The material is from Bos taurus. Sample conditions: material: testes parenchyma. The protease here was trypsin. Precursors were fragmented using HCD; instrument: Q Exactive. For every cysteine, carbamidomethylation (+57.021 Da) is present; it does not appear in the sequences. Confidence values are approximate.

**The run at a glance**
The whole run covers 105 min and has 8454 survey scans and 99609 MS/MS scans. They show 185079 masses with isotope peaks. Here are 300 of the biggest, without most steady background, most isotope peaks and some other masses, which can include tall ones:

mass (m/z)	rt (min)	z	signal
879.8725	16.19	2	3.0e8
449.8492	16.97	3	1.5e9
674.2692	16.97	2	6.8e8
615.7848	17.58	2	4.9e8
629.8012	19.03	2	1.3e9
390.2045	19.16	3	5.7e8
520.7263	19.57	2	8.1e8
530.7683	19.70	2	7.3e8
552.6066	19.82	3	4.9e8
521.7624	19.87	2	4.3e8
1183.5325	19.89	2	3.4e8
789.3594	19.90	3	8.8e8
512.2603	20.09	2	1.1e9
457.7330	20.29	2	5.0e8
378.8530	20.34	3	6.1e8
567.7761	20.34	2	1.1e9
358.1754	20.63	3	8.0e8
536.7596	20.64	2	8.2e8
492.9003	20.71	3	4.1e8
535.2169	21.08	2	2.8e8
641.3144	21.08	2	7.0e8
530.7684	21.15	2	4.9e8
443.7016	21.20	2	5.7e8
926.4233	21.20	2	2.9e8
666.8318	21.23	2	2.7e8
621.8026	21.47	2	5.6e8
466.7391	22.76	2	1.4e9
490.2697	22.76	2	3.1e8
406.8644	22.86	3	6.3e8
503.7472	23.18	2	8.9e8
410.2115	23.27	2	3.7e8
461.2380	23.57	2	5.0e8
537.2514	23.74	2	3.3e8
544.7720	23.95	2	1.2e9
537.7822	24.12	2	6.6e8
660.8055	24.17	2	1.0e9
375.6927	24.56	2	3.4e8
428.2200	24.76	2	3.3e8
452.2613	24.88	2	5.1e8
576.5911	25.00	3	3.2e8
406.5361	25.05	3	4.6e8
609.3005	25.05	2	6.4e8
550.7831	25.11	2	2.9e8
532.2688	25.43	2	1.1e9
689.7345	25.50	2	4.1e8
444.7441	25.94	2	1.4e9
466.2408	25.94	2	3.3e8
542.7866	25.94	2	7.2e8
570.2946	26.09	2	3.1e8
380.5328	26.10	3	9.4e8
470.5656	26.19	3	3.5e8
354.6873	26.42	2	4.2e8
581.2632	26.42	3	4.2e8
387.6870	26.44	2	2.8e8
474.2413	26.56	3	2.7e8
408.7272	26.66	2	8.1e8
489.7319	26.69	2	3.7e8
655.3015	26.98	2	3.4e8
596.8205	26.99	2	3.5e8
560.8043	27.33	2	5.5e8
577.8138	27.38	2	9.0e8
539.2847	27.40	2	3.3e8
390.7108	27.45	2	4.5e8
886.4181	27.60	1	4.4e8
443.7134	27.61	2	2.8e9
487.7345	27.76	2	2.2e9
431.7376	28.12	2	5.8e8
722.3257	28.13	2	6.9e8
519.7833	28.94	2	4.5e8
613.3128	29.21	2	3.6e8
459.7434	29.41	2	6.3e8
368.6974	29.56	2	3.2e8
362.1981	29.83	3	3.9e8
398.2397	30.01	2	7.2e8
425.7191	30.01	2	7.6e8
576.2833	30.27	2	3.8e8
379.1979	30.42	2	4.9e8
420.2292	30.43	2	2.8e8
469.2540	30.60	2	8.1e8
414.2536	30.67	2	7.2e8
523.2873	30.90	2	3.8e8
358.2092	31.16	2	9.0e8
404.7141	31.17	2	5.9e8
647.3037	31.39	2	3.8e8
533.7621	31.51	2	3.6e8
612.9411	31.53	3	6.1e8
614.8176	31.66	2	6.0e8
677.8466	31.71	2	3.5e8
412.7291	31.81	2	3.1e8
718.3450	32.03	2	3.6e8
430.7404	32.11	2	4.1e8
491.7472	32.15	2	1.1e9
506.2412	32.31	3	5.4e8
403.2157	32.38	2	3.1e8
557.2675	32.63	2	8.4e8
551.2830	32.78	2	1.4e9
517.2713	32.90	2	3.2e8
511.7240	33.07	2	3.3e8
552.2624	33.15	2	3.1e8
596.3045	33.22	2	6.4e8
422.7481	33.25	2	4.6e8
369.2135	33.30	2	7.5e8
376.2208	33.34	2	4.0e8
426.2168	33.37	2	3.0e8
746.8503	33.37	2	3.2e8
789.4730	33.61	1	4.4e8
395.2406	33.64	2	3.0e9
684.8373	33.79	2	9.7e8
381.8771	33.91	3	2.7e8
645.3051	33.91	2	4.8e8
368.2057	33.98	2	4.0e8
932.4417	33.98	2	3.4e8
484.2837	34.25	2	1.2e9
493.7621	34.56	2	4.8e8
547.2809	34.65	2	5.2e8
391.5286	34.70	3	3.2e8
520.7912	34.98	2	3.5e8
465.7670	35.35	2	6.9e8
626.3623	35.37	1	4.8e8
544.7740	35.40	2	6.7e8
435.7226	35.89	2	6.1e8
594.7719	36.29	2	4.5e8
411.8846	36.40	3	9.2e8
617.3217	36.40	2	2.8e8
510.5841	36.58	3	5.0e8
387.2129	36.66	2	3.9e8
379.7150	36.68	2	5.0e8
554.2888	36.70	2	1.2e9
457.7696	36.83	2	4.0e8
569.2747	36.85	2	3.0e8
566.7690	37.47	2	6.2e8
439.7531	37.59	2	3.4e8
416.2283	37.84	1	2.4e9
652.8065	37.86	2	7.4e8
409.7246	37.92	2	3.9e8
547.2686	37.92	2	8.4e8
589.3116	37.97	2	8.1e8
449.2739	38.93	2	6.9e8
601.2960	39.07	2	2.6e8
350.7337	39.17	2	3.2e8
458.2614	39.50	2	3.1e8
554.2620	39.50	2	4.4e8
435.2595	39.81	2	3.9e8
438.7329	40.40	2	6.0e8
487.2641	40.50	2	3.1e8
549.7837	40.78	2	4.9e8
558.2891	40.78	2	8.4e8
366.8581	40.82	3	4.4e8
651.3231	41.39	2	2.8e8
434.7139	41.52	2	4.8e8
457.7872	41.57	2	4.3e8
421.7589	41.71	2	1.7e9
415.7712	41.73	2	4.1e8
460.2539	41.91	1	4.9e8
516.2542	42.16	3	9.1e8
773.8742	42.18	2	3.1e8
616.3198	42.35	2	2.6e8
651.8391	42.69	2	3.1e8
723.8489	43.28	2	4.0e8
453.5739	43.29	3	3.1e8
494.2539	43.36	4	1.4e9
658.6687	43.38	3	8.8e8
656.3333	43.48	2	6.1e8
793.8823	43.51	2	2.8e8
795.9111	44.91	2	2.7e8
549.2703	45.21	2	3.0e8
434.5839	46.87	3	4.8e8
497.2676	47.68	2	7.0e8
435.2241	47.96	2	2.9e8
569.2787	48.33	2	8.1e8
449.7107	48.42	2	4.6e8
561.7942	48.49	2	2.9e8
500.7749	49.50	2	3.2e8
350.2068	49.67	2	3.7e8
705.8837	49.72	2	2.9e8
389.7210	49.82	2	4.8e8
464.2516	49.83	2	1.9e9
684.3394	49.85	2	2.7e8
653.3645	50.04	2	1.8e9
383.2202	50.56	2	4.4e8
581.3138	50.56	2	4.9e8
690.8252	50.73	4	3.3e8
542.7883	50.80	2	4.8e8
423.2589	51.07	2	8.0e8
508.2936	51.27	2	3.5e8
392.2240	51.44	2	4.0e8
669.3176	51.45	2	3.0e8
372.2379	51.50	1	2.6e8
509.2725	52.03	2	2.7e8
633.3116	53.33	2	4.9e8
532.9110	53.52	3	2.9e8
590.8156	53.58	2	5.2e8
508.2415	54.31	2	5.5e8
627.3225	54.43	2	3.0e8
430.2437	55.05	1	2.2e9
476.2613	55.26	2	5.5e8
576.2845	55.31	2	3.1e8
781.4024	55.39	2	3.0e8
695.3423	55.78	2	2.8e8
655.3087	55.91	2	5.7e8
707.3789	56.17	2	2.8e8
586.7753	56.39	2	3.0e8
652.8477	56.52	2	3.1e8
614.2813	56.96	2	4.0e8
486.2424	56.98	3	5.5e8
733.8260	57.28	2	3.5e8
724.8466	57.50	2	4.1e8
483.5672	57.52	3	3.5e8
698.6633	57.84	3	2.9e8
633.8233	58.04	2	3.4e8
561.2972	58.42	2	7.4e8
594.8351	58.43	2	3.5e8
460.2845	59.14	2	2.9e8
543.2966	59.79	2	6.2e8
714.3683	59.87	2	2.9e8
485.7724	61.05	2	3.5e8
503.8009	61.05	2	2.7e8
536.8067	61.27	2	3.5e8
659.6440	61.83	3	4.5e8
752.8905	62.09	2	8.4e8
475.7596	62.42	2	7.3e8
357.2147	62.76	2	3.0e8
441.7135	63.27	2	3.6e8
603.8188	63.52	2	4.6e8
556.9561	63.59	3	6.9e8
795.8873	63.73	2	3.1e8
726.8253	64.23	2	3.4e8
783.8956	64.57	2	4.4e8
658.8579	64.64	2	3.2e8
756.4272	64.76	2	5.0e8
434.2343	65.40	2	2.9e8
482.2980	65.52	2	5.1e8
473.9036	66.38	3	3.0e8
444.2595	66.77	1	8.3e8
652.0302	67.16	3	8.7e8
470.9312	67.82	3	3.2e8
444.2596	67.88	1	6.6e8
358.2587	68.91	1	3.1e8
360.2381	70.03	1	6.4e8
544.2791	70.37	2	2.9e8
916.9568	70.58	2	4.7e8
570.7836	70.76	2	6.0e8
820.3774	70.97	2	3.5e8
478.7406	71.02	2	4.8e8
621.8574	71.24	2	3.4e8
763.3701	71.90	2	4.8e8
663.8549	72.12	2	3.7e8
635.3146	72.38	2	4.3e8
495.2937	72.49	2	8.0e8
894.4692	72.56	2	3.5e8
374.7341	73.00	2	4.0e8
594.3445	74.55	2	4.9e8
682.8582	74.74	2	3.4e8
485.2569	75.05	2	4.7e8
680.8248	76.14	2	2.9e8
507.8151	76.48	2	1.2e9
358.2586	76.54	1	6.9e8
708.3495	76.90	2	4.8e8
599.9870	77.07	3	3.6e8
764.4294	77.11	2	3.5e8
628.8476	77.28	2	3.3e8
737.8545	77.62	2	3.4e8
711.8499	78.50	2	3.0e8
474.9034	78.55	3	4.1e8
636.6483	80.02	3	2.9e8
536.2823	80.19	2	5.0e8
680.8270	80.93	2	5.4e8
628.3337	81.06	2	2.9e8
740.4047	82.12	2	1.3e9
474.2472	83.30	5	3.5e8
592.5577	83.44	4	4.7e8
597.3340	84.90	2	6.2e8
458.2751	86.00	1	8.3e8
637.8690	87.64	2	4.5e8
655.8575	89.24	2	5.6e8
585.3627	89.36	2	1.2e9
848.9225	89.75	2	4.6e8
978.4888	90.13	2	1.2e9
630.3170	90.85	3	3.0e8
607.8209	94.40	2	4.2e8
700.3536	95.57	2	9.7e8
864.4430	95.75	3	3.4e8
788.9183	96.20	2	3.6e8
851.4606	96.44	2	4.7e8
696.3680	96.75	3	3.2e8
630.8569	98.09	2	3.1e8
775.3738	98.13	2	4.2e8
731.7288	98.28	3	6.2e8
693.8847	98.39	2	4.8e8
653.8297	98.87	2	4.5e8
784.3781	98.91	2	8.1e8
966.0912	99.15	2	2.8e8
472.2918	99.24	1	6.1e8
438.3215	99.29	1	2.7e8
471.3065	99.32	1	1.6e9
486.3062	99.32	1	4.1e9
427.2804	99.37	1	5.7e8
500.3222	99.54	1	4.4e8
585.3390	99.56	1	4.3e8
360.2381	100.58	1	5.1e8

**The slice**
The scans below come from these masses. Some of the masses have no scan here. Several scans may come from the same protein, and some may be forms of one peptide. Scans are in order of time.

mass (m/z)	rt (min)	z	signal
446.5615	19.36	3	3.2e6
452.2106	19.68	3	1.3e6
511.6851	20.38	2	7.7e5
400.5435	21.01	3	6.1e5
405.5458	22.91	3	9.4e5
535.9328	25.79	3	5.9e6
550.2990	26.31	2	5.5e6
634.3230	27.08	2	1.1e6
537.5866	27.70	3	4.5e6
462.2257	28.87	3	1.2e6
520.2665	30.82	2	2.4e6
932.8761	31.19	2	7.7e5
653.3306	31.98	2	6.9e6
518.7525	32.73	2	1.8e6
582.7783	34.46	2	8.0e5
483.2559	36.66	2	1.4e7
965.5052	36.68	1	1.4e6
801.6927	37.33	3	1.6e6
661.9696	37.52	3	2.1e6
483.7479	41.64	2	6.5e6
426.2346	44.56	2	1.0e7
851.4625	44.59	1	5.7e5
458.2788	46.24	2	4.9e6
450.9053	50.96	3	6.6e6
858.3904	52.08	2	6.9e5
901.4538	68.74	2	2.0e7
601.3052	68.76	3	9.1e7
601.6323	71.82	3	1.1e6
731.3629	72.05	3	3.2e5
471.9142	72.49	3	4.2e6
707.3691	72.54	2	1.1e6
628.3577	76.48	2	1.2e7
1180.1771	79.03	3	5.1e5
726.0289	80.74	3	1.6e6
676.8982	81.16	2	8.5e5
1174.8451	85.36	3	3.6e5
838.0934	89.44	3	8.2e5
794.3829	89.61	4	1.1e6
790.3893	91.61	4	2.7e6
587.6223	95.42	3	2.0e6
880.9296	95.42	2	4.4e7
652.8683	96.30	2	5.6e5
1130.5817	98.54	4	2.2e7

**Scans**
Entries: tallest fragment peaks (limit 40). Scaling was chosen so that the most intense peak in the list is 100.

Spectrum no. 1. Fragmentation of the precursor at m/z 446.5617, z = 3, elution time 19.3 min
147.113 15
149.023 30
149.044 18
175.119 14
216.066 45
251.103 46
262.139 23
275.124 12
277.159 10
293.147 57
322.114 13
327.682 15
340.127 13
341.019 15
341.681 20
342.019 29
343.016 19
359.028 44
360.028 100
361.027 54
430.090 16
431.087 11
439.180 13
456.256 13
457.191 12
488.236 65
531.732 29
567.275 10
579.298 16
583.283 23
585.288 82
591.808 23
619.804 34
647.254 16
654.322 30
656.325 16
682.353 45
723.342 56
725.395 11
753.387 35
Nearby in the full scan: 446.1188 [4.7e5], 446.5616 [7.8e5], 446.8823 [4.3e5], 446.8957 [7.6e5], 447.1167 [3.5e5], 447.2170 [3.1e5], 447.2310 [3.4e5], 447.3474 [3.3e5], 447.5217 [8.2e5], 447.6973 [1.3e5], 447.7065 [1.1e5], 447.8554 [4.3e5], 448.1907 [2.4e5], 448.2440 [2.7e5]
Explained peaks: 147.113 y1, 262.139 y2, 277.159 b5 2+, 293.147 y5 2+, 341.681 b6 2+, 439.180 internal PPED, 456.256 b4, 488.236 y4, 567.275 y5-H2O, 585.288 y5, 619.804 y11 2+, 656.325 y6, 682.353 b6, 725.395 a7, 753.387 b7
Match: VAREPEAPPEDK
Estimated probability: 0.99
From: Phosphatidate cytidylyltransferase 2 (CDS2, A0JNC1)

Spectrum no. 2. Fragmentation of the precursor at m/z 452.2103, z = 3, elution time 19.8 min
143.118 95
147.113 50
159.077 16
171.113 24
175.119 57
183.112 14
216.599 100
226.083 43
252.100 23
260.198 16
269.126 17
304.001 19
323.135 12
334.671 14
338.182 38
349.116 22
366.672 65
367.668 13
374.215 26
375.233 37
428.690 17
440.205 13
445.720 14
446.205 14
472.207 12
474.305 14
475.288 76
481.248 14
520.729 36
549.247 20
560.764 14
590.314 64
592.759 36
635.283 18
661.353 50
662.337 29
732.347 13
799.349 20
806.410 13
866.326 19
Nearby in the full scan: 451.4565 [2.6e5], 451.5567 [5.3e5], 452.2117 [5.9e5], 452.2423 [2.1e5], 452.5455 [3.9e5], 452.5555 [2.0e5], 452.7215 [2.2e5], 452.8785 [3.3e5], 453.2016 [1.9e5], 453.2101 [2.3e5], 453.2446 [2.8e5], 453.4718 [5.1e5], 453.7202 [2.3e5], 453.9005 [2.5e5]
Explained peaks: 143.118 a2, 171.113 b2, 175.119 y1, 428.690 y8 2+, 440.205 y9-CH4SO 2+, 446.205 precursor-H2O 3+, 472.207 y9 2+, 481.248 b6-H2O, 520.729 y10 2+, 549.247 y11 2+, 560.764 y12-CH4SO 2+, 592.759 y12 2+, 799.349 y7
Match: GLSGPSGPGHM[+15.9949]ADR
Estimated probability: 0.99
From: Scaffold attachment factor B2 (SAFB2, A0AAA9S1Z4)

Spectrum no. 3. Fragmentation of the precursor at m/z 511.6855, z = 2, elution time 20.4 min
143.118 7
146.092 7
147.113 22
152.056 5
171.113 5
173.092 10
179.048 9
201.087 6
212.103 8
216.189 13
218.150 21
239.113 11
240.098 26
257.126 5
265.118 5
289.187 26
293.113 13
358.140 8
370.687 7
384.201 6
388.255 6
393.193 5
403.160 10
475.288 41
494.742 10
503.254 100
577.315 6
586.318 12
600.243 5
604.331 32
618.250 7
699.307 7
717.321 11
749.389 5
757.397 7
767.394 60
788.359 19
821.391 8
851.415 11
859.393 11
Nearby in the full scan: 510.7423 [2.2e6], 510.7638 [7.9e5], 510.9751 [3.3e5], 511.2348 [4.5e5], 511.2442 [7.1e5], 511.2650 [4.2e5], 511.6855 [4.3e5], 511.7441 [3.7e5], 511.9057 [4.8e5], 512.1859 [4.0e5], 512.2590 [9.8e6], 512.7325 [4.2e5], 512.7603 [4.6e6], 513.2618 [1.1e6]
Explained peaks: 179.048 y1, 358.140 b8 2+, 600.243 b7
Match: HGSGGFGDEC
Estimated probability: 0.90
From: Basal cell adhesion molecule (BCAM, Q9MZ08)
Looks chimeric with: QQYESVAAK (2+), giving 147.113 y1, 218.150 y2, 257.126 b2, 289.187 y3, 388.255 y4, 475.288 y5, 604.331 y6, 767.394 y7

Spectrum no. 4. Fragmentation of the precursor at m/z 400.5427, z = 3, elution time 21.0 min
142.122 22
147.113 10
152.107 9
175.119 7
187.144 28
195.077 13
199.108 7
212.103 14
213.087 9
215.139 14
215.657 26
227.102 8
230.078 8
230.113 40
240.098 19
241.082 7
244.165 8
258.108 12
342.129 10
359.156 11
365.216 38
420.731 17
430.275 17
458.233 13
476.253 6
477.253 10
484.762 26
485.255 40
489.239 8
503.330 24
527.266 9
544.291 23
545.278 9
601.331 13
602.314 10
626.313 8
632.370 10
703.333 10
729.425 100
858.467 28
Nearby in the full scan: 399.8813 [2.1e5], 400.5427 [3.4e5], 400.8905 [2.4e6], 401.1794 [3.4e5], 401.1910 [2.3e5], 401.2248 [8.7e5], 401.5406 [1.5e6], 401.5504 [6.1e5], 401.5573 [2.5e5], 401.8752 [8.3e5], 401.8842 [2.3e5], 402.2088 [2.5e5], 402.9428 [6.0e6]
Explained peaks: -
Match: no reliable match

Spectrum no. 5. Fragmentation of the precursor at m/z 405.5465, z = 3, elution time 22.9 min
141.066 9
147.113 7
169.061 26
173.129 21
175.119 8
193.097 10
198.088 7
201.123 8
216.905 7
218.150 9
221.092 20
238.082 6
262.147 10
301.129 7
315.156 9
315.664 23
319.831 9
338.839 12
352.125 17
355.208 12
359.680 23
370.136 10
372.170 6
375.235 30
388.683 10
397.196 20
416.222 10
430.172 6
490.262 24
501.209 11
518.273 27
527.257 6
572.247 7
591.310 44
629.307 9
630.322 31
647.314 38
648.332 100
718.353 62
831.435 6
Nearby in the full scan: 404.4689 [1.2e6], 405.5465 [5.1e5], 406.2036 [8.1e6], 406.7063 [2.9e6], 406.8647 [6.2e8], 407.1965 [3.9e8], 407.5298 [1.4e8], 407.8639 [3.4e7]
Explained peaks: 147.113 y1, 315.156 y5-H2O 2+, 359.680 y6 2+, 372.170 internal EEI, 416.222 y7 2+, 501.209 internal EEEI, 518.273 y4, 629.307 y5-H2O, 647.314 y5, 718.353 y6, 831.435 y7
Match: [+42.0106]-QVNLAEEEIK
Estimated probability: 0.99
From: Zinc finger MYND-type containing 8 (ZMYND8, A0AAA9S301)

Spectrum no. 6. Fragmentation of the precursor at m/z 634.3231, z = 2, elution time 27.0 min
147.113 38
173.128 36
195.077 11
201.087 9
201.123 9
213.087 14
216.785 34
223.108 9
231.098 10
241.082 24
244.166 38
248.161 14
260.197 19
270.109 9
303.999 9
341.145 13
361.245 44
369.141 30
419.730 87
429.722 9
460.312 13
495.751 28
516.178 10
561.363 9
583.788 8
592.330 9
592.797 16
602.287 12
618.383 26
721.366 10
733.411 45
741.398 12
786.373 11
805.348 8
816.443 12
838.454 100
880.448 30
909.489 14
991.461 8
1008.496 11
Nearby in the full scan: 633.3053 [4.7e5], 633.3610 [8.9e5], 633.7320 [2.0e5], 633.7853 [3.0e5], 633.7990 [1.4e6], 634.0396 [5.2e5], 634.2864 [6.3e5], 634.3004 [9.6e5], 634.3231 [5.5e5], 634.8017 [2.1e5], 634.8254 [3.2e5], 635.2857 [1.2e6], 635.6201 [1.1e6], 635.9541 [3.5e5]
Explained peaks: 201.087 b2, 270.109 b3-H2O, 341.145 b4-H2O, 419.730 y10 2+, 741.398 y9, 838.454 y10, 909.489 y11
Match: AESAAPPAGGGLGGR
Estimated probability: 0.90
From: Dpy-19 like C-mannosyltransferase 1 (DPY19L1, F1N3H6)
Looks chimeric with: EEQM[+15.9949]DGTVTLK (2+), giving 147.113 y1, 260.197 y2, 361.245 y3, 460.312 y4, 561.363 y5, 618.383 y6, 733.411 y7, 880.448 y8

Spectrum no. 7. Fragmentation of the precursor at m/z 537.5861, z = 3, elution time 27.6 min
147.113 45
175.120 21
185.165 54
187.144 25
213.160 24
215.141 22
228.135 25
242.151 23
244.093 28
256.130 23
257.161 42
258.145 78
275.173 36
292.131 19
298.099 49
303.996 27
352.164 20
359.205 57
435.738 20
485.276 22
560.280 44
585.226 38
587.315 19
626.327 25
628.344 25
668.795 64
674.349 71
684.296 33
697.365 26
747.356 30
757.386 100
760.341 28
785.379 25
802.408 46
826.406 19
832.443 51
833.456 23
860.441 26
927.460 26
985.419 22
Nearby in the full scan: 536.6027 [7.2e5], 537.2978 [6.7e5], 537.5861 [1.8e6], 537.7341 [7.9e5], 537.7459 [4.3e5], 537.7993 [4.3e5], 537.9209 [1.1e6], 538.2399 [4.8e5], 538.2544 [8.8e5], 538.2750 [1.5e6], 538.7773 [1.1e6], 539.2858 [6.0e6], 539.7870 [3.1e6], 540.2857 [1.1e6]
Explained peaks: 147.113 y1, 257.161 y2-H2O, 258.145 y2-NH3, 275.173 y2, 298.099 b2, 352.164 internal HVD, 585.226 b5, 626.327 y5, 668.795 b12 2+, 684.296 b6, 697.365 y6, 826.406 y7, 927.460 y8, 985.419 b9
Match: HCVMGVTEAHVDQK
Estimated probability: 0.99
From: Glutamine amidotransferase class 1 domain containing 3 (GATD3, F6Q0E0)

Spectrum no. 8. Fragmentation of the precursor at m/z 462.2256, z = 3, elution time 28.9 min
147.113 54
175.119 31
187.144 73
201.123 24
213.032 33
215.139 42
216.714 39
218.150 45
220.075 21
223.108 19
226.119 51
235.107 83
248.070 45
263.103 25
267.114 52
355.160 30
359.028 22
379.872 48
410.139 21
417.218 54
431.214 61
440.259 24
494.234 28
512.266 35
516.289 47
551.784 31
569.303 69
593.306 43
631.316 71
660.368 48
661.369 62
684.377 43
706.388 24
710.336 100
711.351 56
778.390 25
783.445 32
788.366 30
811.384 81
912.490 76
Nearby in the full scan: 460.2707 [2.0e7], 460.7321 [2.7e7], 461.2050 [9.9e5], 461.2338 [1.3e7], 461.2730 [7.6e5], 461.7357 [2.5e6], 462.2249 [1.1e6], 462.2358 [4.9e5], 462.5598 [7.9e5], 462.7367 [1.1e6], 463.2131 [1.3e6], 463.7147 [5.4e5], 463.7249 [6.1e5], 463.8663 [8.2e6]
Explained peaks: 175.119 y1, 220.075 a2, 248.070 b2, 379.872 y10 3+, 512.266 y9-NH3 2+, 569.303 y10 2+, 684.377 y6, 783.445 y7, 912.490 y8
Match: SCPQEVSAHLTR
Estimated probability: 0.90
From: Armadillo repeat-containing protein 6 (ARMC6, A0A3Q1NCV1)
Looks chimeric with: M[+15.9949]FDVGGQR (2+), giving 410.139 b3, 417.218 y4, 516.289 y5, 631.316 y6

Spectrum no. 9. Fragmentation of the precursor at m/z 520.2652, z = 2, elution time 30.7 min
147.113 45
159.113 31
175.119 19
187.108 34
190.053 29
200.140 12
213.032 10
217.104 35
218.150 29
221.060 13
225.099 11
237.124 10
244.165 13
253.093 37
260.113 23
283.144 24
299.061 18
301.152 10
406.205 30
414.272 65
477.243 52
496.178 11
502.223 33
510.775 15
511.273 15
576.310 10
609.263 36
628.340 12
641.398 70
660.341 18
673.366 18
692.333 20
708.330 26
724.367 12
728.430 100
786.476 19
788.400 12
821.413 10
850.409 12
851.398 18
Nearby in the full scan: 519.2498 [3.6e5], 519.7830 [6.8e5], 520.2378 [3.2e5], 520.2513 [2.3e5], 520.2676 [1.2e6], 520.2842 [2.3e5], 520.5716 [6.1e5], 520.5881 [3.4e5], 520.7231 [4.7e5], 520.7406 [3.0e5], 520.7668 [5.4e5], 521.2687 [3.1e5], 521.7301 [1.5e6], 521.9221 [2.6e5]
Explained peaks: 147.113 y1, 187.108 y2-NH3, 283.144 b3-H2O, 301.152 b3, 477.243 y4, 576.310 y5
Match: KDGYVWSGK
Estimated probability: 0.98
From: Suppressor of cytokine signaling 4 (SOCS4, Q0VC91)
Looks chimeric with: DHENIVIAK (2+), giving 218.150 y2, 253.093 b2, 496.178 b4, 609.263 b5, 708.330 b6, 786.476 y7, 821.413 b7

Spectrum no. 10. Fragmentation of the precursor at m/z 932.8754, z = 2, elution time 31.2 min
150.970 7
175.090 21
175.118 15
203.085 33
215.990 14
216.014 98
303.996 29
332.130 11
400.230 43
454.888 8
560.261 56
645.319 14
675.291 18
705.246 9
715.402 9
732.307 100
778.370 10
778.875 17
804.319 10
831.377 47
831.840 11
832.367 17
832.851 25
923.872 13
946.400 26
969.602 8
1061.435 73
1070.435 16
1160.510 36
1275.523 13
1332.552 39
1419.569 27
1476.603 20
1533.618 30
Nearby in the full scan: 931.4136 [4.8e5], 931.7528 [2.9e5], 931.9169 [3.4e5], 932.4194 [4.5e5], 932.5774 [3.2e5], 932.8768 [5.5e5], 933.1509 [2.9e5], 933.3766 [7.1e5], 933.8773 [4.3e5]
Explained peaks: 175.090 a2, 175.118 y1, 203.085 b2, 332.130 b3, 400.230 y4, 560.261 y5, 675.291 y6, 705.246 b8, 732.307 y7, 804.319 b9, 831.377 y8, 831.840 y17 2+, 923.872 precursor-H2O 2+, 946.400 y9, 1061.435 y10, 1160.510 y11, 1275.523 y12, 1332.552 y13, 1419.569 y14, 1476.603 y15, 1533.618 y16
Match: MAEGGSGDVDDVGDCPGAR
Estimated probability: 0.99
From: Armadillo repeat-containing X-linked protein 3 (ARMCX3, E1BE36)

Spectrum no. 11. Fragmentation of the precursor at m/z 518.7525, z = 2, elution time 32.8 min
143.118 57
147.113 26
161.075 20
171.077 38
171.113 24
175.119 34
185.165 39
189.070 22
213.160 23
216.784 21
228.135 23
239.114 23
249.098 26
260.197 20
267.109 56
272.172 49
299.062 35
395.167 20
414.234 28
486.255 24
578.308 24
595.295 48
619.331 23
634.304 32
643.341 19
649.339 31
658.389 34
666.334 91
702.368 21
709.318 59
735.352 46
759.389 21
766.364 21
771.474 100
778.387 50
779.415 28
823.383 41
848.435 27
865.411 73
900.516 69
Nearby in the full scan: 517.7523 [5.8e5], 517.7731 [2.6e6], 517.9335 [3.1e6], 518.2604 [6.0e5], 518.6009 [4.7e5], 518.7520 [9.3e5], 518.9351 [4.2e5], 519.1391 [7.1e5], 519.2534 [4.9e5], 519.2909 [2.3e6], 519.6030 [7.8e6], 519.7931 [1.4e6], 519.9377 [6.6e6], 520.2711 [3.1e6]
Explained peaks: 147.113 y1, 161.075 a2, 189.070 b2, 634.304 y6, 735.352 y7, 848.435 y8
Match: GMLTAATEDK
Estimated probability: 0.90
From: Phosphatidate cytidylyltransferase 2 (CDS2, A0JNC1)
Looks chimeric with: HQALQAEIAGHEPR (3+), giving 175.119 y1, 272.172 y2, 578.308 b5, 595.295 y5, 649.339 b6, 666.334 y6, 778.387 b7, 779.415 y7

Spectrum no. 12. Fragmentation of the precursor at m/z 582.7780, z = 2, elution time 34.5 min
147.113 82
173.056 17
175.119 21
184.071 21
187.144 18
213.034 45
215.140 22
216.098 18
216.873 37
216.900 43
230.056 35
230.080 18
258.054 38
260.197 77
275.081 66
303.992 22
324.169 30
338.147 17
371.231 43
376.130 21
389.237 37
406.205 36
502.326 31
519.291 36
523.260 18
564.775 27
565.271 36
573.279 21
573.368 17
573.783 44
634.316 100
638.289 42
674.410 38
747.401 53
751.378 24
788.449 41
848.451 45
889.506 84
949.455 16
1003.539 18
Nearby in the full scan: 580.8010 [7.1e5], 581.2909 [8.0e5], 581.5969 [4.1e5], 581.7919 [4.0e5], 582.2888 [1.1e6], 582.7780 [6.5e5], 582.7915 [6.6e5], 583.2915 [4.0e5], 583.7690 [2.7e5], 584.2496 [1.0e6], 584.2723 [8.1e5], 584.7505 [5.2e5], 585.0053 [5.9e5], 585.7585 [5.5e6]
Explained peaks: 173.056 b2, 175.119 y1, 230.080 b3, 406.205 y4, 519.291 y5, 634.316 y6, 747.401 y7, 848.451 y8
Match: DGGSTLDLSGSR
Estimated probability: 0.99
From: Zinc finger MYND-type containing 8 (ZMYND8, A0AAA9S301)

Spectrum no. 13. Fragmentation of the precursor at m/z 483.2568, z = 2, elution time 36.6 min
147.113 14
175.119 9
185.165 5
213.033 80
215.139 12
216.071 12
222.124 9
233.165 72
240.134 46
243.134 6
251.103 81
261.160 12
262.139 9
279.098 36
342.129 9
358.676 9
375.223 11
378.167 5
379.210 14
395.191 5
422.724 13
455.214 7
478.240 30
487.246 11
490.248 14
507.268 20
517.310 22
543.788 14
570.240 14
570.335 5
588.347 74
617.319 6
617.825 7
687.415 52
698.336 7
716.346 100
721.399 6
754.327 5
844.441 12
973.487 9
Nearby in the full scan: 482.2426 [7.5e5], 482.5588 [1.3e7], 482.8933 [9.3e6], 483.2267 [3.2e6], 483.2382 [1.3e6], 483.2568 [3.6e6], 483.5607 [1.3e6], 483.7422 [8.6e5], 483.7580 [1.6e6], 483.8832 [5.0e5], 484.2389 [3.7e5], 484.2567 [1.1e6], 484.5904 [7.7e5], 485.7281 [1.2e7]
Explained peaks: 175.119 y1, 251.103 a2, 279.098 b2, 378.167 b3, 517.310 y4, 570.335 y5-H2O, 588.347 y5, 687.415 y6
Match: DYVATQLR
Estimated probability: 0.99
From: Scaffold attachment factor B2 (SAFB2, A0AAA9S1Z4)

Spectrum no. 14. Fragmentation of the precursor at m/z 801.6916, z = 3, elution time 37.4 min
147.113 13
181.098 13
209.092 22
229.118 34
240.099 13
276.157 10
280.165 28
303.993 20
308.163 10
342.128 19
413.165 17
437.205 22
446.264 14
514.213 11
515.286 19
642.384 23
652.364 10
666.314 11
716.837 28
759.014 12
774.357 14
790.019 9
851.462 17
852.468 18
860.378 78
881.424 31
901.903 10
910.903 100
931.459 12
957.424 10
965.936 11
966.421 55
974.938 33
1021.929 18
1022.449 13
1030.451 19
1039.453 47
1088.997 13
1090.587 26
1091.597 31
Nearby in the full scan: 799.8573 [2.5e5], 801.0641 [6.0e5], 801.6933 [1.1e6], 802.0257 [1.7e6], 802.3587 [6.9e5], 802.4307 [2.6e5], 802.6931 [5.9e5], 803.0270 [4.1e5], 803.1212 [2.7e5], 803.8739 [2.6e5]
Explained peaks: 147.113 y1, 209.092 b2-H2O, 229.118 internal VE, 276.157 y2, 308.163 b3-H2O, 437.205 b4-H2O, 446.264 y4, 642.384 y6, 666.314 b6-H2O, 716.837 y12 2+, 774.357 y13 2+, 860.378 y15 2+, 901.903 y16-H2O 2+, 910.903 y16 2+, 931.459 y8, 965.936 y17-H2O 2+, 966.421 y17-NH3 2+, 974.938 y17 2+, 1030.451 y18-H2O 2+, 1039.453 y18 2+, 1088.997 y19 2+
Match: EPVEQTGDDERTDCEPVGLEK
Estimated probability: 0.99
From: Scaffold attachment factor B2 (SAFB2, A0AAA9S1Z4)

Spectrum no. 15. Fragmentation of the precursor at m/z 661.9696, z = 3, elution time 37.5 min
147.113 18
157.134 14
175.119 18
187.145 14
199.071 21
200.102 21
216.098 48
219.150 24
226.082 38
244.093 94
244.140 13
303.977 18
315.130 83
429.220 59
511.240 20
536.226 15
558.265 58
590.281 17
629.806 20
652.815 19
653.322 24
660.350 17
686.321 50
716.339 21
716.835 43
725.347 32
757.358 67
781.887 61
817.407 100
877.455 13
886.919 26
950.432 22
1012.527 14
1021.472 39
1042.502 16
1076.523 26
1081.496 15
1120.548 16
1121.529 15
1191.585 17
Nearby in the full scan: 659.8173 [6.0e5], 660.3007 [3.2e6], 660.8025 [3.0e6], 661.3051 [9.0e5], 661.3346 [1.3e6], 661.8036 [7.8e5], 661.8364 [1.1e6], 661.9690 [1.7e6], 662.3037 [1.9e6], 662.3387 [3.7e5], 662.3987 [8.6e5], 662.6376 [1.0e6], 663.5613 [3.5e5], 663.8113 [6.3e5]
Explained peaks: -
Match: no reliable match

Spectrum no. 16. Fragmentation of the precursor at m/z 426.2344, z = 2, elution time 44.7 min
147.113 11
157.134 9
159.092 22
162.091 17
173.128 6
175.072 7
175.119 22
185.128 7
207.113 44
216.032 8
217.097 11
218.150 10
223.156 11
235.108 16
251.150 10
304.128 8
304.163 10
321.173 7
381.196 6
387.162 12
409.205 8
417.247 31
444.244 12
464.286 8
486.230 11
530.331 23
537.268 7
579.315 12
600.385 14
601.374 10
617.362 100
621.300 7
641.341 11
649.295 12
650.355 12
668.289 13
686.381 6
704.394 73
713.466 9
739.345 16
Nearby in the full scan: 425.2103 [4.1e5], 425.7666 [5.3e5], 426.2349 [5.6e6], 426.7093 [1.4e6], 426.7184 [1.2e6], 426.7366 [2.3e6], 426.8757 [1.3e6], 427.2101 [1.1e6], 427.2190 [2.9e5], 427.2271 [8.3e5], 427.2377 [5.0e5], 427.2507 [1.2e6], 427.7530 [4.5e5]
Explained peaks: 175.072 internal SS, 175.119 y1, 207.113 a2, 217.097 b2-H2O, 235.108 b2, 304.128 b3-H2O, 304.163 y2, 417.247 y3, 530.331 y4, 617.362 y5, 686.381 y6-H2O, 704.394 y6
Match: FSSLIER
Estimated probability: 0.99
From: Protein disulfide-isomerase A5 (PDIA5, Q2KIL5)
Looks chimeric with: RDDVYWPEAK (3+), giving 147.113 y1, 218.150 y2, 387.162 b3, 444.244 y4, 486.230 b4, 649.295 b5

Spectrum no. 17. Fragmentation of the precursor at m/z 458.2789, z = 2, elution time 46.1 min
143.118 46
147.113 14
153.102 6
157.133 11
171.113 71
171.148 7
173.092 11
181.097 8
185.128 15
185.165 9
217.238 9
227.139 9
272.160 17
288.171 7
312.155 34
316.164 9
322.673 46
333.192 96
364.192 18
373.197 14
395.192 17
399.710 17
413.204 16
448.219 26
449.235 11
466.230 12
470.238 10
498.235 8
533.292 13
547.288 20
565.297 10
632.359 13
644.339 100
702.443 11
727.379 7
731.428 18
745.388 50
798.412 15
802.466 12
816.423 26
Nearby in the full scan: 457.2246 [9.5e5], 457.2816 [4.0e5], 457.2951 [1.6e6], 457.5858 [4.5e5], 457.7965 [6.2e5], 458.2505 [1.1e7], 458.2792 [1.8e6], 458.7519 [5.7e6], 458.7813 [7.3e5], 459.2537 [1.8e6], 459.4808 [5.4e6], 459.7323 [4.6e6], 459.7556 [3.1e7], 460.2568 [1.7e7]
Explained peaks: 147.113 y1, 157.133 a2, 185.128 b2, 533.292 y5, 632.359 y6, 731.428 y7, 802.466 y8
Match: IAVVLTDGK
Estimated probability: 0.90
From: Collagen alpha-1(XXI) chain (COL21A1, E1BHG5)
Looks chimeric with: VATPVDWK (2+), giving 171.113 b2, 272.160 b3, 333.192 y2, 448.219 y3, 547.288 y4, 644.339 y5, 745.388 y6, 816.423 y7

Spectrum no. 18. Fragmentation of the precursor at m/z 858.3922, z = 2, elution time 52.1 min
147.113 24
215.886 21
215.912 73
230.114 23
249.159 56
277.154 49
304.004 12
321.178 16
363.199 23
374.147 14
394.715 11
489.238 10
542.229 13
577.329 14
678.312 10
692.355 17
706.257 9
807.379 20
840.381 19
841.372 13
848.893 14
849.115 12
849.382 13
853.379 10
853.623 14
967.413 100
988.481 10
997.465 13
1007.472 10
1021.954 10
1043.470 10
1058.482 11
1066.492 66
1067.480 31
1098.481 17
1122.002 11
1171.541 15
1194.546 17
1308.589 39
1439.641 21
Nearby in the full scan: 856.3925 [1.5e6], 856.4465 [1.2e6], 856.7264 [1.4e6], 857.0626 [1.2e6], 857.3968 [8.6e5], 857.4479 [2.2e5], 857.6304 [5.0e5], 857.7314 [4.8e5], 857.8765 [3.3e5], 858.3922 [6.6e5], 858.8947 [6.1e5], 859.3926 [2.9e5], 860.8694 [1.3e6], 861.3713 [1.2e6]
Explained peaks: 249.159 a2, 277.154 b2, 363.199 y3, 374.147 internal MNQ, 577.329 y5, 692.355 y6, 807.379 y7, 849.382 precursor-H2O 2+, 967.413 y8, 1066.492 y9, 1194.546 y10, 1308.589 y11, 1439.641 y12
Match: IYMNQVCDDTITSR
Estimated probability: 0.99
From: Armadillo repeat-containing X-linked protein 3 (ARMCX3, E1BE36)

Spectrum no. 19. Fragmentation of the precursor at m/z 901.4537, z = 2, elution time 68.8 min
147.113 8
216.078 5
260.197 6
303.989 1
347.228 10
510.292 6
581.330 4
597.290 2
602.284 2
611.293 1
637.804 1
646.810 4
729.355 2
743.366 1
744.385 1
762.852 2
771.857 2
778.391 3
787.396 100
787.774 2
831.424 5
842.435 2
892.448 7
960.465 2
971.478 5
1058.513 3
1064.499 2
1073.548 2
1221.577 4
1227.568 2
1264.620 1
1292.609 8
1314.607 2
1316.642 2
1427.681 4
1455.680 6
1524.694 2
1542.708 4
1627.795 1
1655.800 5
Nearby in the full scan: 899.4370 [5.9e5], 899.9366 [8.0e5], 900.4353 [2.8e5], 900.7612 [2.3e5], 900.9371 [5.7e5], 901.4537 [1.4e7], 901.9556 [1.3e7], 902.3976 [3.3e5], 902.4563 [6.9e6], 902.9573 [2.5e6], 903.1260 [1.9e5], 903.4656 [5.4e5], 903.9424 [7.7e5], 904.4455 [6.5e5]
Explained peaks: 147.113 y1, 260.197 y2, 347.228 y3, 510.292 y4, 581.330 y5, 602.284 b10-H2O 2+, 611.293 b10 2+, 637.804 b11-H2O 2+, 646.810 b11 2+, 729.355 b6, 744.385 y6, 762.852 b13-H2O 2+, 771.857 b13 2+, 778.391 y13-H2O 2+, 787.396 y13 2+, 831.424 y7, 842.435 b7, 892.448 precursor-H2O 2+, 960.465 y8, 971.478 b8, 1058.513 b9, 1073.548 y9, 1221.577 b10, 1264.620 a11, 1292.609 b11, 1316.642 y11, 1427.681 a12, 1455.680 b12, 1524.694 b13-H2O, 1542.708 b13, 1627.795 a14, 1655.800 b14
Match: IDTRNELESYAYSLK
Estimated probability: 0.99
From: Endoplasmic reticulum chaperone BiP (HSPA5, Q0VCX2)

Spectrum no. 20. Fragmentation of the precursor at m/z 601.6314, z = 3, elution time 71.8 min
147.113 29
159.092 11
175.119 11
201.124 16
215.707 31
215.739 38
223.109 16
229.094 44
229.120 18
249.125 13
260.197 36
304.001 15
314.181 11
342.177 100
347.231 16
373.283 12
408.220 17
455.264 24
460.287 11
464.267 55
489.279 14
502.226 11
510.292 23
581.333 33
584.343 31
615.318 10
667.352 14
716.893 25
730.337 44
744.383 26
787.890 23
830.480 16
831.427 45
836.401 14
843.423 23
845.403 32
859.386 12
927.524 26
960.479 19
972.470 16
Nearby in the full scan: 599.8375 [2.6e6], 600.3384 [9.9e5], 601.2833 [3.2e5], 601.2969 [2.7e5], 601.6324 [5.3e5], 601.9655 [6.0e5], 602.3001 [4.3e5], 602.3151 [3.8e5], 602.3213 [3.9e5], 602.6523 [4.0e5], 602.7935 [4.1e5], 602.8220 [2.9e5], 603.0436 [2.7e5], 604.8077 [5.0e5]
Against scan 19, the neutral mass is about 0.98 Da heavier. The peaks in common include scan 19's y1, y2, y3, y4, y5, y6, y7 and y8. Moved by the same mass, divided by the ion's charge: that scan's b6 to 730.337, b7 to 843.423, b8 to 972.470, y13 2+ to 787.890.
Explained peaks: 147.113 y1, 201.124 a2, 229.120 b2, 260.197 y2, 347.231 y3, 502.226 internal TRN[+0.9840]E, 510.292 y4, 581.333 y5, 730.337 b6, 744.383 y6, 787.890 y13 2+, 831.427 y7, 836.401 y14-H2O 2+, 843.423 b7, 845.403 y14 2+, 960.479 y8, 972.470 b8
Match: IDTRN[+0.9840]ELESYAYSLK
Estimated probability: 0.95
From: Endoplasmic reticulum chaperone BiP (HSPA5, Q0VCX2)

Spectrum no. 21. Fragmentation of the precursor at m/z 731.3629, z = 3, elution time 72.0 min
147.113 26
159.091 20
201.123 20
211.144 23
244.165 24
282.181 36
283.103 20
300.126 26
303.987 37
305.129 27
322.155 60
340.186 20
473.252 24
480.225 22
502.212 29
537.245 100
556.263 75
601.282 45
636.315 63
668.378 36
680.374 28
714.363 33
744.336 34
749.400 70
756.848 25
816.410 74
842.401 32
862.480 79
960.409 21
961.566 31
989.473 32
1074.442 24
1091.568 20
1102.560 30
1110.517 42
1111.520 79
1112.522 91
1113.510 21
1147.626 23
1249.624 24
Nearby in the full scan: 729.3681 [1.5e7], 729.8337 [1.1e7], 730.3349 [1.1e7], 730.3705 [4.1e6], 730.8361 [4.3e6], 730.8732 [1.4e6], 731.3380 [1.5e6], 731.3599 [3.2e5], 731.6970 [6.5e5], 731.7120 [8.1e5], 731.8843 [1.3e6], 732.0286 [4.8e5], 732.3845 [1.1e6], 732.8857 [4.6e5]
Explained peaks: 283.103 b3-NH3, 300.126 b3, 680.374 b7, 744.336 y6, 756.848 y13 2+, 960.409 y8, 1074.442 y9
Match: NGQPLAVPLEVNSEGYM[+15.9949]TTR
Estimated probability: 0.90
From: Basal cell adhesion molecule (BCAM, Q9MZ08)
Looks chimeric with: SDIGEVILVGGM[+15.9949]TR (2+), giving 480.225 y4, 502.212 b5, 537.245 y5, 601.282 b6, 636.315 y6, 714.363 b7, 749.400 y7, 862.480 y8

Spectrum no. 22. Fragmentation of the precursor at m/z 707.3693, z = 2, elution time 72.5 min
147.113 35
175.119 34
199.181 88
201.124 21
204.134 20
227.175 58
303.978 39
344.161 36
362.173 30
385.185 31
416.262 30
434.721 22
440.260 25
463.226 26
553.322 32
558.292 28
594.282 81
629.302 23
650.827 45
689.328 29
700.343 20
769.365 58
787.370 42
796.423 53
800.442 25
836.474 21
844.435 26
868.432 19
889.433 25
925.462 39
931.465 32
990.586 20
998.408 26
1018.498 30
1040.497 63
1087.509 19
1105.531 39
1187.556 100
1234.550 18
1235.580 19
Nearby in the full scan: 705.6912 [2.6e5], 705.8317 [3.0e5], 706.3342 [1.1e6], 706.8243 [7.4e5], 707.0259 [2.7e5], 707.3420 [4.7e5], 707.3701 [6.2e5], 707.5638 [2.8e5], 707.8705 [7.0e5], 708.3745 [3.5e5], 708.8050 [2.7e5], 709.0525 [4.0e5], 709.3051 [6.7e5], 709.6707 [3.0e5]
Explained peaks: 175.119 y1, 199.181 a2, 227.175 b2, 416.262 y3, 553.322 y4, 594.282 y9 2+, 650.827 y10 2+, 796.423 y6, 925.462 y7, 1040.497 y8, 1187.556 y9
Match: ILFDEGWHQIR
Estimated probability: 0.99
From: Collagen alpha-1(XXI) chain (COL21A1, E1BHG5)

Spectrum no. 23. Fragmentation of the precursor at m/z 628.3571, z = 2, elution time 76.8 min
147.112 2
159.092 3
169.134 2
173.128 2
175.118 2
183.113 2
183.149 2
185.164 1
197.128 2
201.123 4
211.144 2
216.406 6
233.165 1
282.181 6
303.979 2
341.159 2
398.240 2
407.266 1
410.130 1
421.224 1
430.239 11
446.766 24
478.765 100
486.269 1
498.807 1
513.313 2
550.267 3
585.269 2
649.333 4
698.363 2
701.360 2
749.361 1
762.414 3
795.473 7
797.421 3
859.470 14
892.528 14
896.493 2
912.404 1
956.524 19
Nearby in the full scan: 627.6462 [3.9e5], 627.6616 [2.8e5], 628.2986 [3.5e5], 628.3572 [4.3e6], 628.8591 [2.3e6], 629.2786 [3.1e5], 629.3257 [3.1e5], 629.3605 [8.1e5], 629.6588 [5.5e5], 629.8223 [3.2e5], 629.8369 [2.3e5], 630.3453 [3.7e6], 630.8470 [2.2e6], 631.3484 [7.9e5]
Explained peaks: 169.134 internal VP-CO, 173.128 a2, 175.118 y1, 183.113 b2-H2O, 183.149 internal PL-CO, 197.128 internal VP, 201.123 b2, 211.144 internal PL, 282.181 b3-H2O, 398.240 y7-CH4SO 2+, 407.266 internal VPPL, 421.224 y3, 430.239 y7 2+, 446.766 y8-CH4SO 2+, 478.765 y8 2+, 486.269 y4-CH4SO, 550.267 y4, 649.333 y5, 762.414 y6, 795.473 y7-CH4SO, 859.470 y7, 892.528 y8-CH4SO, 956.524 y8
Match: LSVPPLVEVM[+15.9949]R
Estimated probability: 0.99
From: Basal cell adhesion molecule (BCAM, Q9MZ08)

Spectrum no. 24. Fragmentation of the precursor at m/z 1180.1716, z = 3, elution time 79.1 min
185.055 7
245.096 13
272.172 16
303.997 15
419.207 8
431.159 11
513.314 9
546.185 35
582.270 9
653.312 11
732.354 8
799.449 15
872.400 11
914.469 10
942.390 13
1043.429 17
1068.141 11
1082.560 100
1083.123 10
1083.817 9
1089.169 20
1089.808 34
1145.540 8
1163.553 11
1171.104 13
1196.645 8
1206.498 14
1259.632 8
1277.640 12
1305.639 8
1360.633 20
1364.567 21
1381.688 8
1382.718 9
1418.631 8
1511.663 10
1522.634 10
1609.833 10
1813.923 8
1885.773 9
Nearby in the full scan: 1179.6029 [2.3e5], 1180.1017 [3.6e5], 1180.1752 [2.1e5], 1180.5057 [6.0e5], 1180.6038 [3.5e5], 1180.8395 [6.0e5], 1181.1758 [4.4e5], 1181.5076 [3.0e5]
Explained peaks: 185.055 b2-H2O, 272.172 y2, 419.207 y3, 431.159 internal PM[+15.9949]GE, 546.185 internal PM[+15.9949]GED, 582.270 y4, 653.312 y5, 942.390 y7, 1043.429 y8, 1206.498 y9, 1360.633 y24 2+, 1364.567 y11, 1522.634 y13, 1885.773 y16
Match: DSAPM[+15.9949]GEDPTLSLHSVTFDSAGTYTCEAYM[+15.9949]PR
Estimated probability: 0.90
From: Basal cell adhesion molecule (BCAM, Q9MZ08)

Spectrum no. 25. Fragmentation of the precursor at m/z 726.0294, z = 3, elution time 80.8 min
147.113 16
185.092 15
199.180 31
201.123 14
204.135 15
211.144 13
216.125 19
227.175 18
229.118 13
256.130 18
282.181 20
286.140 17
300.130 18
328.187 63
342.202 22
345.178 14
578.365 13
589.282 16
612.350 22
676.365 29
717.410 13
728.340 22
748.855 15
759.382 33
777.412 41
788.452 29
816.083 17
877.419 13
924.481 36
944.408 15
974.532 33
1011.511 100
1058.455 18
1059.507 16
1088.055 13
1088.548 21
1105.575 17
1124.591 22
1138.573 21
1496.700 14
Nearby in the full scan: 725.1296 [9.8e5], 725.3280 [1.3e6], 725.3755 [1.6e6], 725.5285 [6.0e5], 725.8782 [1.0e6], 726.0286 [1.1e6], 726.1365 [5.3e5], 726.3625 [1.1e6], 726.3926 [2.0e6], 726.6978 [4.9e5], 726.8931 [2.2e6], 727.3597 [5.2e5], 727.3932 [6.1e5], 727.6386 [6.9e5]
Against scan 21, the neutral mass is about 16.00 Da lighter. Shared peaks include scan 21's b3. Moved by the same mass, divided by the ion's charge: scan 21's y6 to 728.340, y8 to 944.408, y9 to 1058.455, y13 2+ to 748.855.
Explained peaks: 300.130 b3, 728.340 y6, 748.855 y13 2+, 944.408 y8, 1058.455 y9, 1496.700 y13
Match: NGQPLAVPLEVNSEGYMTTR
Estimated probability: 0.90
From: Basal cell adhesion molecule (BCAM, Q9MZ08)
Looks chimeric with: TTAAMWALQTVEK (2+), giving 147.113 y1, 345.178 b4, 717.410 y6, 788.452 y7, 974.532 y8, 1105.575 y9

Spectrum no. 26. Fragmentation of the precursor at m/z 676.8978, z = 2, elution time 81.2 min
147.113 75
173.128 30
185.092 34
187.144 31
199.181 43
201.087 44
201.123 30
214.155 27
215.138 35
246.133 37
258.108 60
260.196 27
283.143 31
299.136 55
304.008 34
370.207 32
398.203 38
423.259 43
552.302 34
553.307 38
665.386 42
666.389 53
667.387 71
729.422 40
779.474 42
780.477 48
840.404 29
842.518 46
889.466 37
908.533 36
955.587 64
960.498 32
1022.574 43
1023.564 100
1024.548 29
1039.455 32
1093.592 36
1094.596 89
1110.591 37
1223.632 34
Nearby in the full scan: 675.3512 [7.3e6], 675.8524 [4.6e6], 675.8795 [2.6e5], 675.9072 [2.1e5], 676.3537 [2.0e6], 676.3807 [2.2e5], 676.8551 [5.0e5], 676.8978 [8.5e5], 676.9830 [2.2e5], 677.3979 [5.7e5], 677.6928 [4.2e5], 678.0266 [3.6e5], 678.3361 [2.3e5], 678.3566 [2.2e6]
Explained peaks: 147.113 y1, 185.092 b2, 299.136 b3, 370.207 a4, 398.203 b4, 729.422 y7, 842.518 y8, 955.587 y9
Match: PSNVLINALGQVK
Estimated probability: 0.99
From: Dual specificity mitogen-activated protein kinase kinase 6 (MAP2K6, Q5E9X2)

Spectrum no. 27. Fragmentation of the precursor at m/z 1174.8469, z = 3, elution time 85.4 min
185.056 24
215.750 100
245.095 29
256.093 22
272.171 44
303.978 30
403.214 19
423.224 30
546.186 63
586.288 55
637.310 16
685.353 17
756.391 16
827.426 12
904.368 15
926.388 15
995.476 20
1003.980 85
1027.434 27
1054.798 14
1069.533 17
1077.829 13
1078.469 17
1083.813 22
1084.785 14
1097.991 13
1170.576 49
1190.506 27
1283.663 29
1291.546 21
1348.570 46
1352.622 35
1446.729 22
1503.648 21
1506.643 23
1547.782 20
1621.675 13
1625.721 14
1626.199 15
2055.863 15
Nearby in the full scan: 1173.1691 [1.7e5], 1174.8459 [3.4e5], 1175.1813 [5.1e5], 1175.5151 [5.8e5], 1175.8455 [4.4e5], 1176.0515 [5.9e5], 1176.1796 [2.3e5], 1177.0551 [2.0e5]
Compared with scan 24, the neutral mass is about 15.97 Da lighter. Recurring here: that scan's y2. Moved by the same mass, divided by the ion's charge: that scan's y8 to 1027.434, y9 to 1190.506, y11 to 1348.570, y13 to 1506.643, y24 2+ to 1352.622.
Explained peaks: 185.056 b2-H2O, 256.093 b3-H2O, 272.171 y2, 403.214 y3, 546.186 internal PM[+15.9949]GED, 637.310 y5, 926.388 y7, 1027.434 y8, 1083.813 y29 3+, 1190.506 y9, 1291.546 y10, 1348.570 y11, 1352.622 y24 2+, 1506.643 y13, 1621.675 y14, 1626.199 b30 2+, 2055.863 y18
Match: DSAPM[+15.9949]GEDPTLSLHSVTFDSAGTYTCEAYMPR
Estimated probability: 0.90
From: Basal cell adhesion molecule (BCAM, Q9MZ08)
Looks chimeric with: DLDPTNM[+15.9949]TYITNQAAVYFEK (2+), giving 423.224 y3, 586.288 y4, 685.353 y5, 756.391 y6, 827.426 y7, 904.368 b8, 1069.533 y9, 1170.576 y10, 1283.663 y11, 1446.729 y12, 1547.782 y13

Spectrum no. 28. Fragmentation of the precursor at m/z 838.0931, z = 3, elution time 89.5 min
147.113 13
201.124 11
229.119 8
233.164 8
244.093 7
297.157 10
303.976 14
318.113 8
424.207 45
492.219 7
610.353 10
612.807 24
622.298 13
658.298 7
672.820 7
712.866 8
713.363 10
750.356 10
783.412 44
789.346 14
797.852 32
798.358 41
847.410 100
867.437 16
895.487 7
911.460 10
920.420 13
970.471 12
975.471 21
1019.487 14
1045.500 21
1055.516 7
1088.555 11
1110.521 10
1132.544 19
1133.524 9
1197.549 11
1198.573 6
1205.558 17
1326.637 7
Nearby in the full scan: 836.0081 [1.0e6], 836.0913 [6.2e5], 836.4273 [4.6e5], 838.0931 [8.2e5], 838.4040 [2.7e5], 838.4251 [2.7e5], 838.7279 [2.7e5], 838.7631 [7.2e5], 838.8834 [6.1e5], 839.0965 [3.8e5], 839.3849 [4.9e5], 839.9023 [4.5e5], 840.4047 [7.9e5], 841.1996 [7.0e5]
Explained peaks: 201.124 b2, 297.157 internal PAQ, 424.207 y9 2+, 610.353 b6, 622.298 y6, 750.356 y8, 783.412 y9-CH4SO, 847.410 y9, 895.487 b9, 975.471 y10, 1055.516 b10, 1088.555 y11
Match: LSPAQLGDICVGNVLQPGAGATM[+15.9949]AR
Estimated probability: 0.90
From: Acetyl-CoA acyltransferase 1 (ACAA1, Q3ZC41)

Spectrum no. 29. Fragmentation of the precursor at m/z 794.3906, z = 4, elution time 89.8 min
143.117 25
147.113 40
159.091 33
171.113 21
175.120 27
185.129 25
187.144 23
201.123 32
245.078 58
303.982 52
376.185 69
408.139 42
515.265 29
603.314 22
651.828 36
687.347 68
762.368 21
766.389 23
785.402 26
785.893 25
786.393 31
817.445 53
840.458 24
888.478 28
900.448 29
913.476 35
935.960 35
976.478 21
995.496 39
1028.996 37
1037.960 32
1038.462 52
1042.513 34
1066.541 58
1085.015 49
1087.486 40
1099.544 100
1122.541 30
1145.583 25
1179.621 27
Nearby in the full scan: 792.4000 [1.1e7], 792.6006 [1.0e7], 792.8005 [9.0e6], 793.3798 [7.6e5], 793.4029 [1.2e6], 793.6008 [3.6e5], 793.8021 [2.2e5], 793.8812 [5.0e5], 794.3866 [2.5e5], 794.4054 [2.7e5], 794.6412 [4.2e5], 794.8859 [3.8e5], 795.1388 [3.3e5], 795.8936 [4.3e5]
Explained peaks: 147.113 y1, 817.445 y8, 888.478 y9, 1037.960 b20 2+, 1038.462 b20 2+ isotope, 1087.486 b21 2+
Match: M[+15.9949]KPEFESAAEVLHGEGDSSGVLAAVDATVNK
Estimated probability: 0.60
Alternative assignments: anything else (confidence 0.40)
From: Protein disulfide-isomerase A5 (PDIA5, Q2KIL5), if the peptide is right

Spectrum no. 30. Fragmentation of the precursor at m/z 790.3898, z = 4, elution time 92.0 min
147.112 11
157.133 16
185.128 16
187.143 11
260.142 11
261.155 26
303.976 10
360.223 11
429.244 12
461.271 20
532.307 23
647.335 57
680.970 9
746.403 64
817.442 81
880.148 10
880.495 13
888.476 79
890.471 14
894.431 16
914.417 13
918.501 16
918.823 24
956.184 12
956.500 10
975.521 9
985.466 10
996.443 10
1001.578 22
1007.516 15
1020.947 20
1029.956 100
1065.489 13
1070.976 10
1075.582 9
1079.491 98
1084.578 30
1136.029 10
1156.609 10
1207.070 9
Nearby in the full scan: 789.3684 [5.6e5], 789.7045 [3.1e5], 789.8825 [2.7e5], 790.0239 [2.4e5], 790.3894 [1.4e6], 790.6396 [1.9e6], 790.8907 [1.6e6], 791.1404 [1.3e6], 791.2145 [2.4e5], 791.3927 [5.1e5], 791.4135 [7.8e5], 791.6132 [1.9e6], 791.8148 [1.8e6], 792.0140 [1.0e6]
Explained peaks: 147.112 y1, 157.133 internal LA-CO, 185.128 internal LA, 260.142 b2, 261.155 y2, 360.223 y3, 461.271 y4, 532.307 y5, 647.335 y6, 746.403 y7, 817.442 y8, 888.476 y9, 914.417 b17 2+, 1020.947 b20-H2O 2+, 1029.956 b20 2+, 1070.976 b21-NH3 2+, 1079.491 b21 2+, 1136.029 b22 2+, 1207.070 b24 2+
Match: MKPEFESAAEVLHGEGDSSGVLAAVDATVNK
Estimated probability: 0.90
From: Protein disulfide-isomerase A5 (PDIA5, Q2KIL5)

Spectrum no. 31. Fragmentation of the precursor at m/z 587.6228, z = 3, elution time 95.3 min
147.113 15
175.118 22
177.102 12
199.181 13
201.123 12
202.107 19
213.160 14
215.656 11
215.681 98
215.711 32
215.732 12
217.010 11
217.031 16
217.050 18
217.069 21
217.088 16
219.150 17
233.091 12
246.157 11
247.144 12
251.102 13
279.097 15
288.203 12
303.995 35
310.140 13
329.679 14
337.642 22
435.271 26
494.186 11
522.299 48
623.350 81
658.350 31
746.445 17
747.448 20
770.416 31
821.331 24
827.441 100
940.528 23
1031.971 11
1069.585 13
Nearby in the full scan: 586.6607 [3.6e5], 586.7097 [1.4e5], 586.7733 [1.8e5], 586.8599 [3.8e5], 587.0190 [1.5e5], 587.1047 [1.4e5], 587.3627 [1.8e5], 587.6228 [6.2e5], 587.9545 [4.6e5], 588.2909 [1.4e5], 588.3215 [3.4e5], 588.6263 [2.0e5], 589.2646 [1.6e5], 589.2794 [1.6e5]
Explained peaks: 175.118 y1, 251.102 a2, 279.097 b2, 288.203 y2, 435.271 y3, 494.186 b4, 522.299 y4, 623.350 y5, 770.416 y6, 821.331 b7, 827.441 y7, 940.528 y8
Match: YDTNPTELGFTSFIR
Estimated probability: 0.99
From: Protein disulfide-isomerase A5 (PDIA5, Q2KIL5)

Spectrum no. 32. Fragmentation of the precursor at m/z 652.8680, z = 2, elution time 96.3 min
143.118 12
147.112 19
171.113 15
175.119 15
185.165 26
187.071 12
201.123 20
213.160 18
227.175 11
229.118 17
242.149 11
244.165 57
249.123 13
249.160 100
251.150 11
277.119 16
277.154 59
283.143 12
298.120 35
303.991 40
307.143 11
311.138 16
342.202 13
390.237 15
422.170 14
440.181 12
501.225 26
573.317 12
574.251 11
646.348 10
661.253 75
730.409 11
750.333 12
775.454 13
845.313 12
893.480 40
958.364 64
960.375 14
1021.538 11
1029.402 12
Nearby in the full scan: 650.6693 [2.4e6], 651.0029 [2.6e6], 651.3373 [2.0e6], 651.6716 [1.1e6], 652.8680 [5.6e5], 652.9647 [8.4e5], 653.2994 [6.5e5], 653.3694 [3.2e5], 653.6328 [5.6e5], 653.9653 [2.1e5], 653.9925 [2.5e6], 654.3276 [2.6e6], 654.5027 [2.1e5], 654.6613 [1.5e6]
Explained peaks: 143.118 a2, 147.112 y1, 171.113 b2, 244.165 y2, 730.409 y6, 893.480 y7, 1021.538 y8
Match: LGLQYMELIPK
Estimated probability: 0.99
From: LIM and cysteine-rich domains protein 1 (LMCD1, Q17QE2)

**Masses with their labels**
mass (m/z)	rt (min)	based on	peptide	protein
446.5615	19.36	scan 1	VAREPEAPPEDK	CDS2
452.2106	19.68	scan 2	GLSGPSGPGHM[+15.9949]ADR	SAFB2
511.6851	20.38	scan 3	HGSGGFGDEC	BCAM
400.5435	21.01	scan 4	unknown	-
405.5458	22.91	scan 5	[+42.0106]-QVNLAEEEIK	ZMYND8
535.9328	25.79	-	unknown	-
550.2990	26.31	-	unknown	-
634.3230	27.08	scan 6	AESAAPPAGGGLGGR	DPY19L1
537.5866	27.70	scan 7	HCVMGVTEAHVDQK	GATD3
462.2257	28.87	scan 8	SCPQEVSAHLTR	ARMC6
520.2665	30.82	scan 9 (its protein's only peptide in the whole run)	KDGYVWSGK	SOCS4 (rests on one peptide)
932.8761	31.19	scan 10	MAEGGSGDVDDVGDCPGAR	ARMCX3
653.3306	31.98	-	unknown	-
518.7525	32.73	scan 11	GMLTAATEDK	CDS2
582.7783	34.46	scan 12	DGGSTLDLSGSR	ZMYND8
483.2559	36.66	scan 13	DYVATQLR	SAFB2
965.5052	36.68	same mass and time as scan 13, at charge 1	DYVATQLR	SAFB2
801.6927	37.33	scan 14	EPVEQTGDDERTDCEPVGLEK	SAFB2
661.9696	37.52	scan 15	unknown	-
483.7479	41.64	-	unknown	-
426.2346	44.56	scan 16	FSSLIER	PDIA5
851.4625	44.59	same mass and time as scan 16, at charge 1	FSSLIER	PDIA5
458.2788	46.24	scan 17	IAVVLTDGK	COL21A1
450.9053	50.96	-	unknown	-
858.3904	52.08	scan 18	IYMNQVCDDTITSR	ARMCX3
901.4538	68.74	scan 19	IDTRNELESYAYSLK	HSPA5
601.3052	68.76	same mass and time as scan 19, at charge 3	IDTRNELESYAYSLK	HSPA5
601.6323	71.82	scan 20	IDTRN[+0.9840]ELESYAYSLK	HSPA5
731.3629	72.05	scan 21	NGQPLAVPLEVNSEGYM[+15.9949]TTR	BCAM
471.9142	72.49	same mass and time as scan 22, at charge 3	ILFDEGWHQIR	COL21A1
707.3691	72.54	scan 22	ILFDEGWHQIR	COL21A1
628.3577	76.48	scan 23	LSVPPLVEVM[+15.9949]R	BCAM
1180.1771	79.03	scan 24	DSAPM[+15.9949]GEDPTLSLHSVTFDSAGTYTCEAYM[+15.9949]PR	BCAM
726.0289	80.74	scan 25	NGQPLAVPLEVNSEGYMTTR	BCAM
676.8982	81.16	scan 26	PSNVLINALGQVK	MAP2K6
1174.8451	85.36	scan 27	DSAPM[+15.9949]GEDPTLSLHSVTFDSAGTYTCEAYMPR	BCAM
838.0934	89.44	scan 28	LSPAQLGDICVGNVLQPGAGATM[+15.9949]AR	ACAA1
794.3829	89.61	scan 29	M[+15.9949]KPEFESAAEVLHGEGDSSGVLAAVDATVNK (uncertain)	PDIA5, if the peptide is right
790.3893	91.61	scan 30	MKPEFESAAEVLHGEGDSSGVLAAVDATVNK	PDIA5
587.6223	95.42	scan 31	YDTNPTELGFTSFIR	PDIA5
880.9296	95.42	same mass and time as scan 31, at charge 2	YDTNPTELGFTSFIR	PDIA5
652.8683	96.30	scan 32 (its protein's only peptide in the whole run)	LGLQYMELIPK	LMCD1 (rests on one peptide)
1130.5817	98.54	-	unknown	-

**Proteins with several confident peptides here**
- Scans 1 and 11: 2 peptides of Phosphatidate cytidylyltransferase 2 (CDS2, A0JNC1). These scans cover residues 8-19 and 436-445 of its 445 residues.
- Scans 2, 13 and 14: 3 peptides of Scaffold attachment factor B2 (SAFB2, A0AAA9S1Z4). These scans cover residues 267-274, 398-418 and 1011-1024 of its 1076 residues.
- Scans 3, 21, 23, 24, 25 and 27: 4 peptides of Basal cell adhesion molecule (BCAM, Q9MZ08). These scans cover residues 35-45, 188-207, 399-430 and 619-628 of its 628 residues.
- Scans 5 and 12: 2 peptides of Zinc finger MYND-type containing 8 (ZMYND8, A0AAA9S301). These scans cover residues 2-11 and 1140-1151 of its 1239 residues.
- Scans 10 and 18: 2 peptides of Armadillo repeat-containing X-linked protein 3 (ARMCX3, E1BE36). These scans cover residues 38-56 and 202-215 of its 379 residues.
- Scans 16, 30 and 31: 3 peptides of Protein disulfide-isomerase A5 (PDIA5, Q2KIL5). These scans cover residues 28-34, 313-343 and 490-504 of its 521 residues. Scan 29 may belong here too.
- Scans 17 and 22: 2 peptides of Collagen alpha-1(XXI) chain (COL21A1, E1BHG5). These scans cover residues 138-146 and 343-353 of its 921 residues.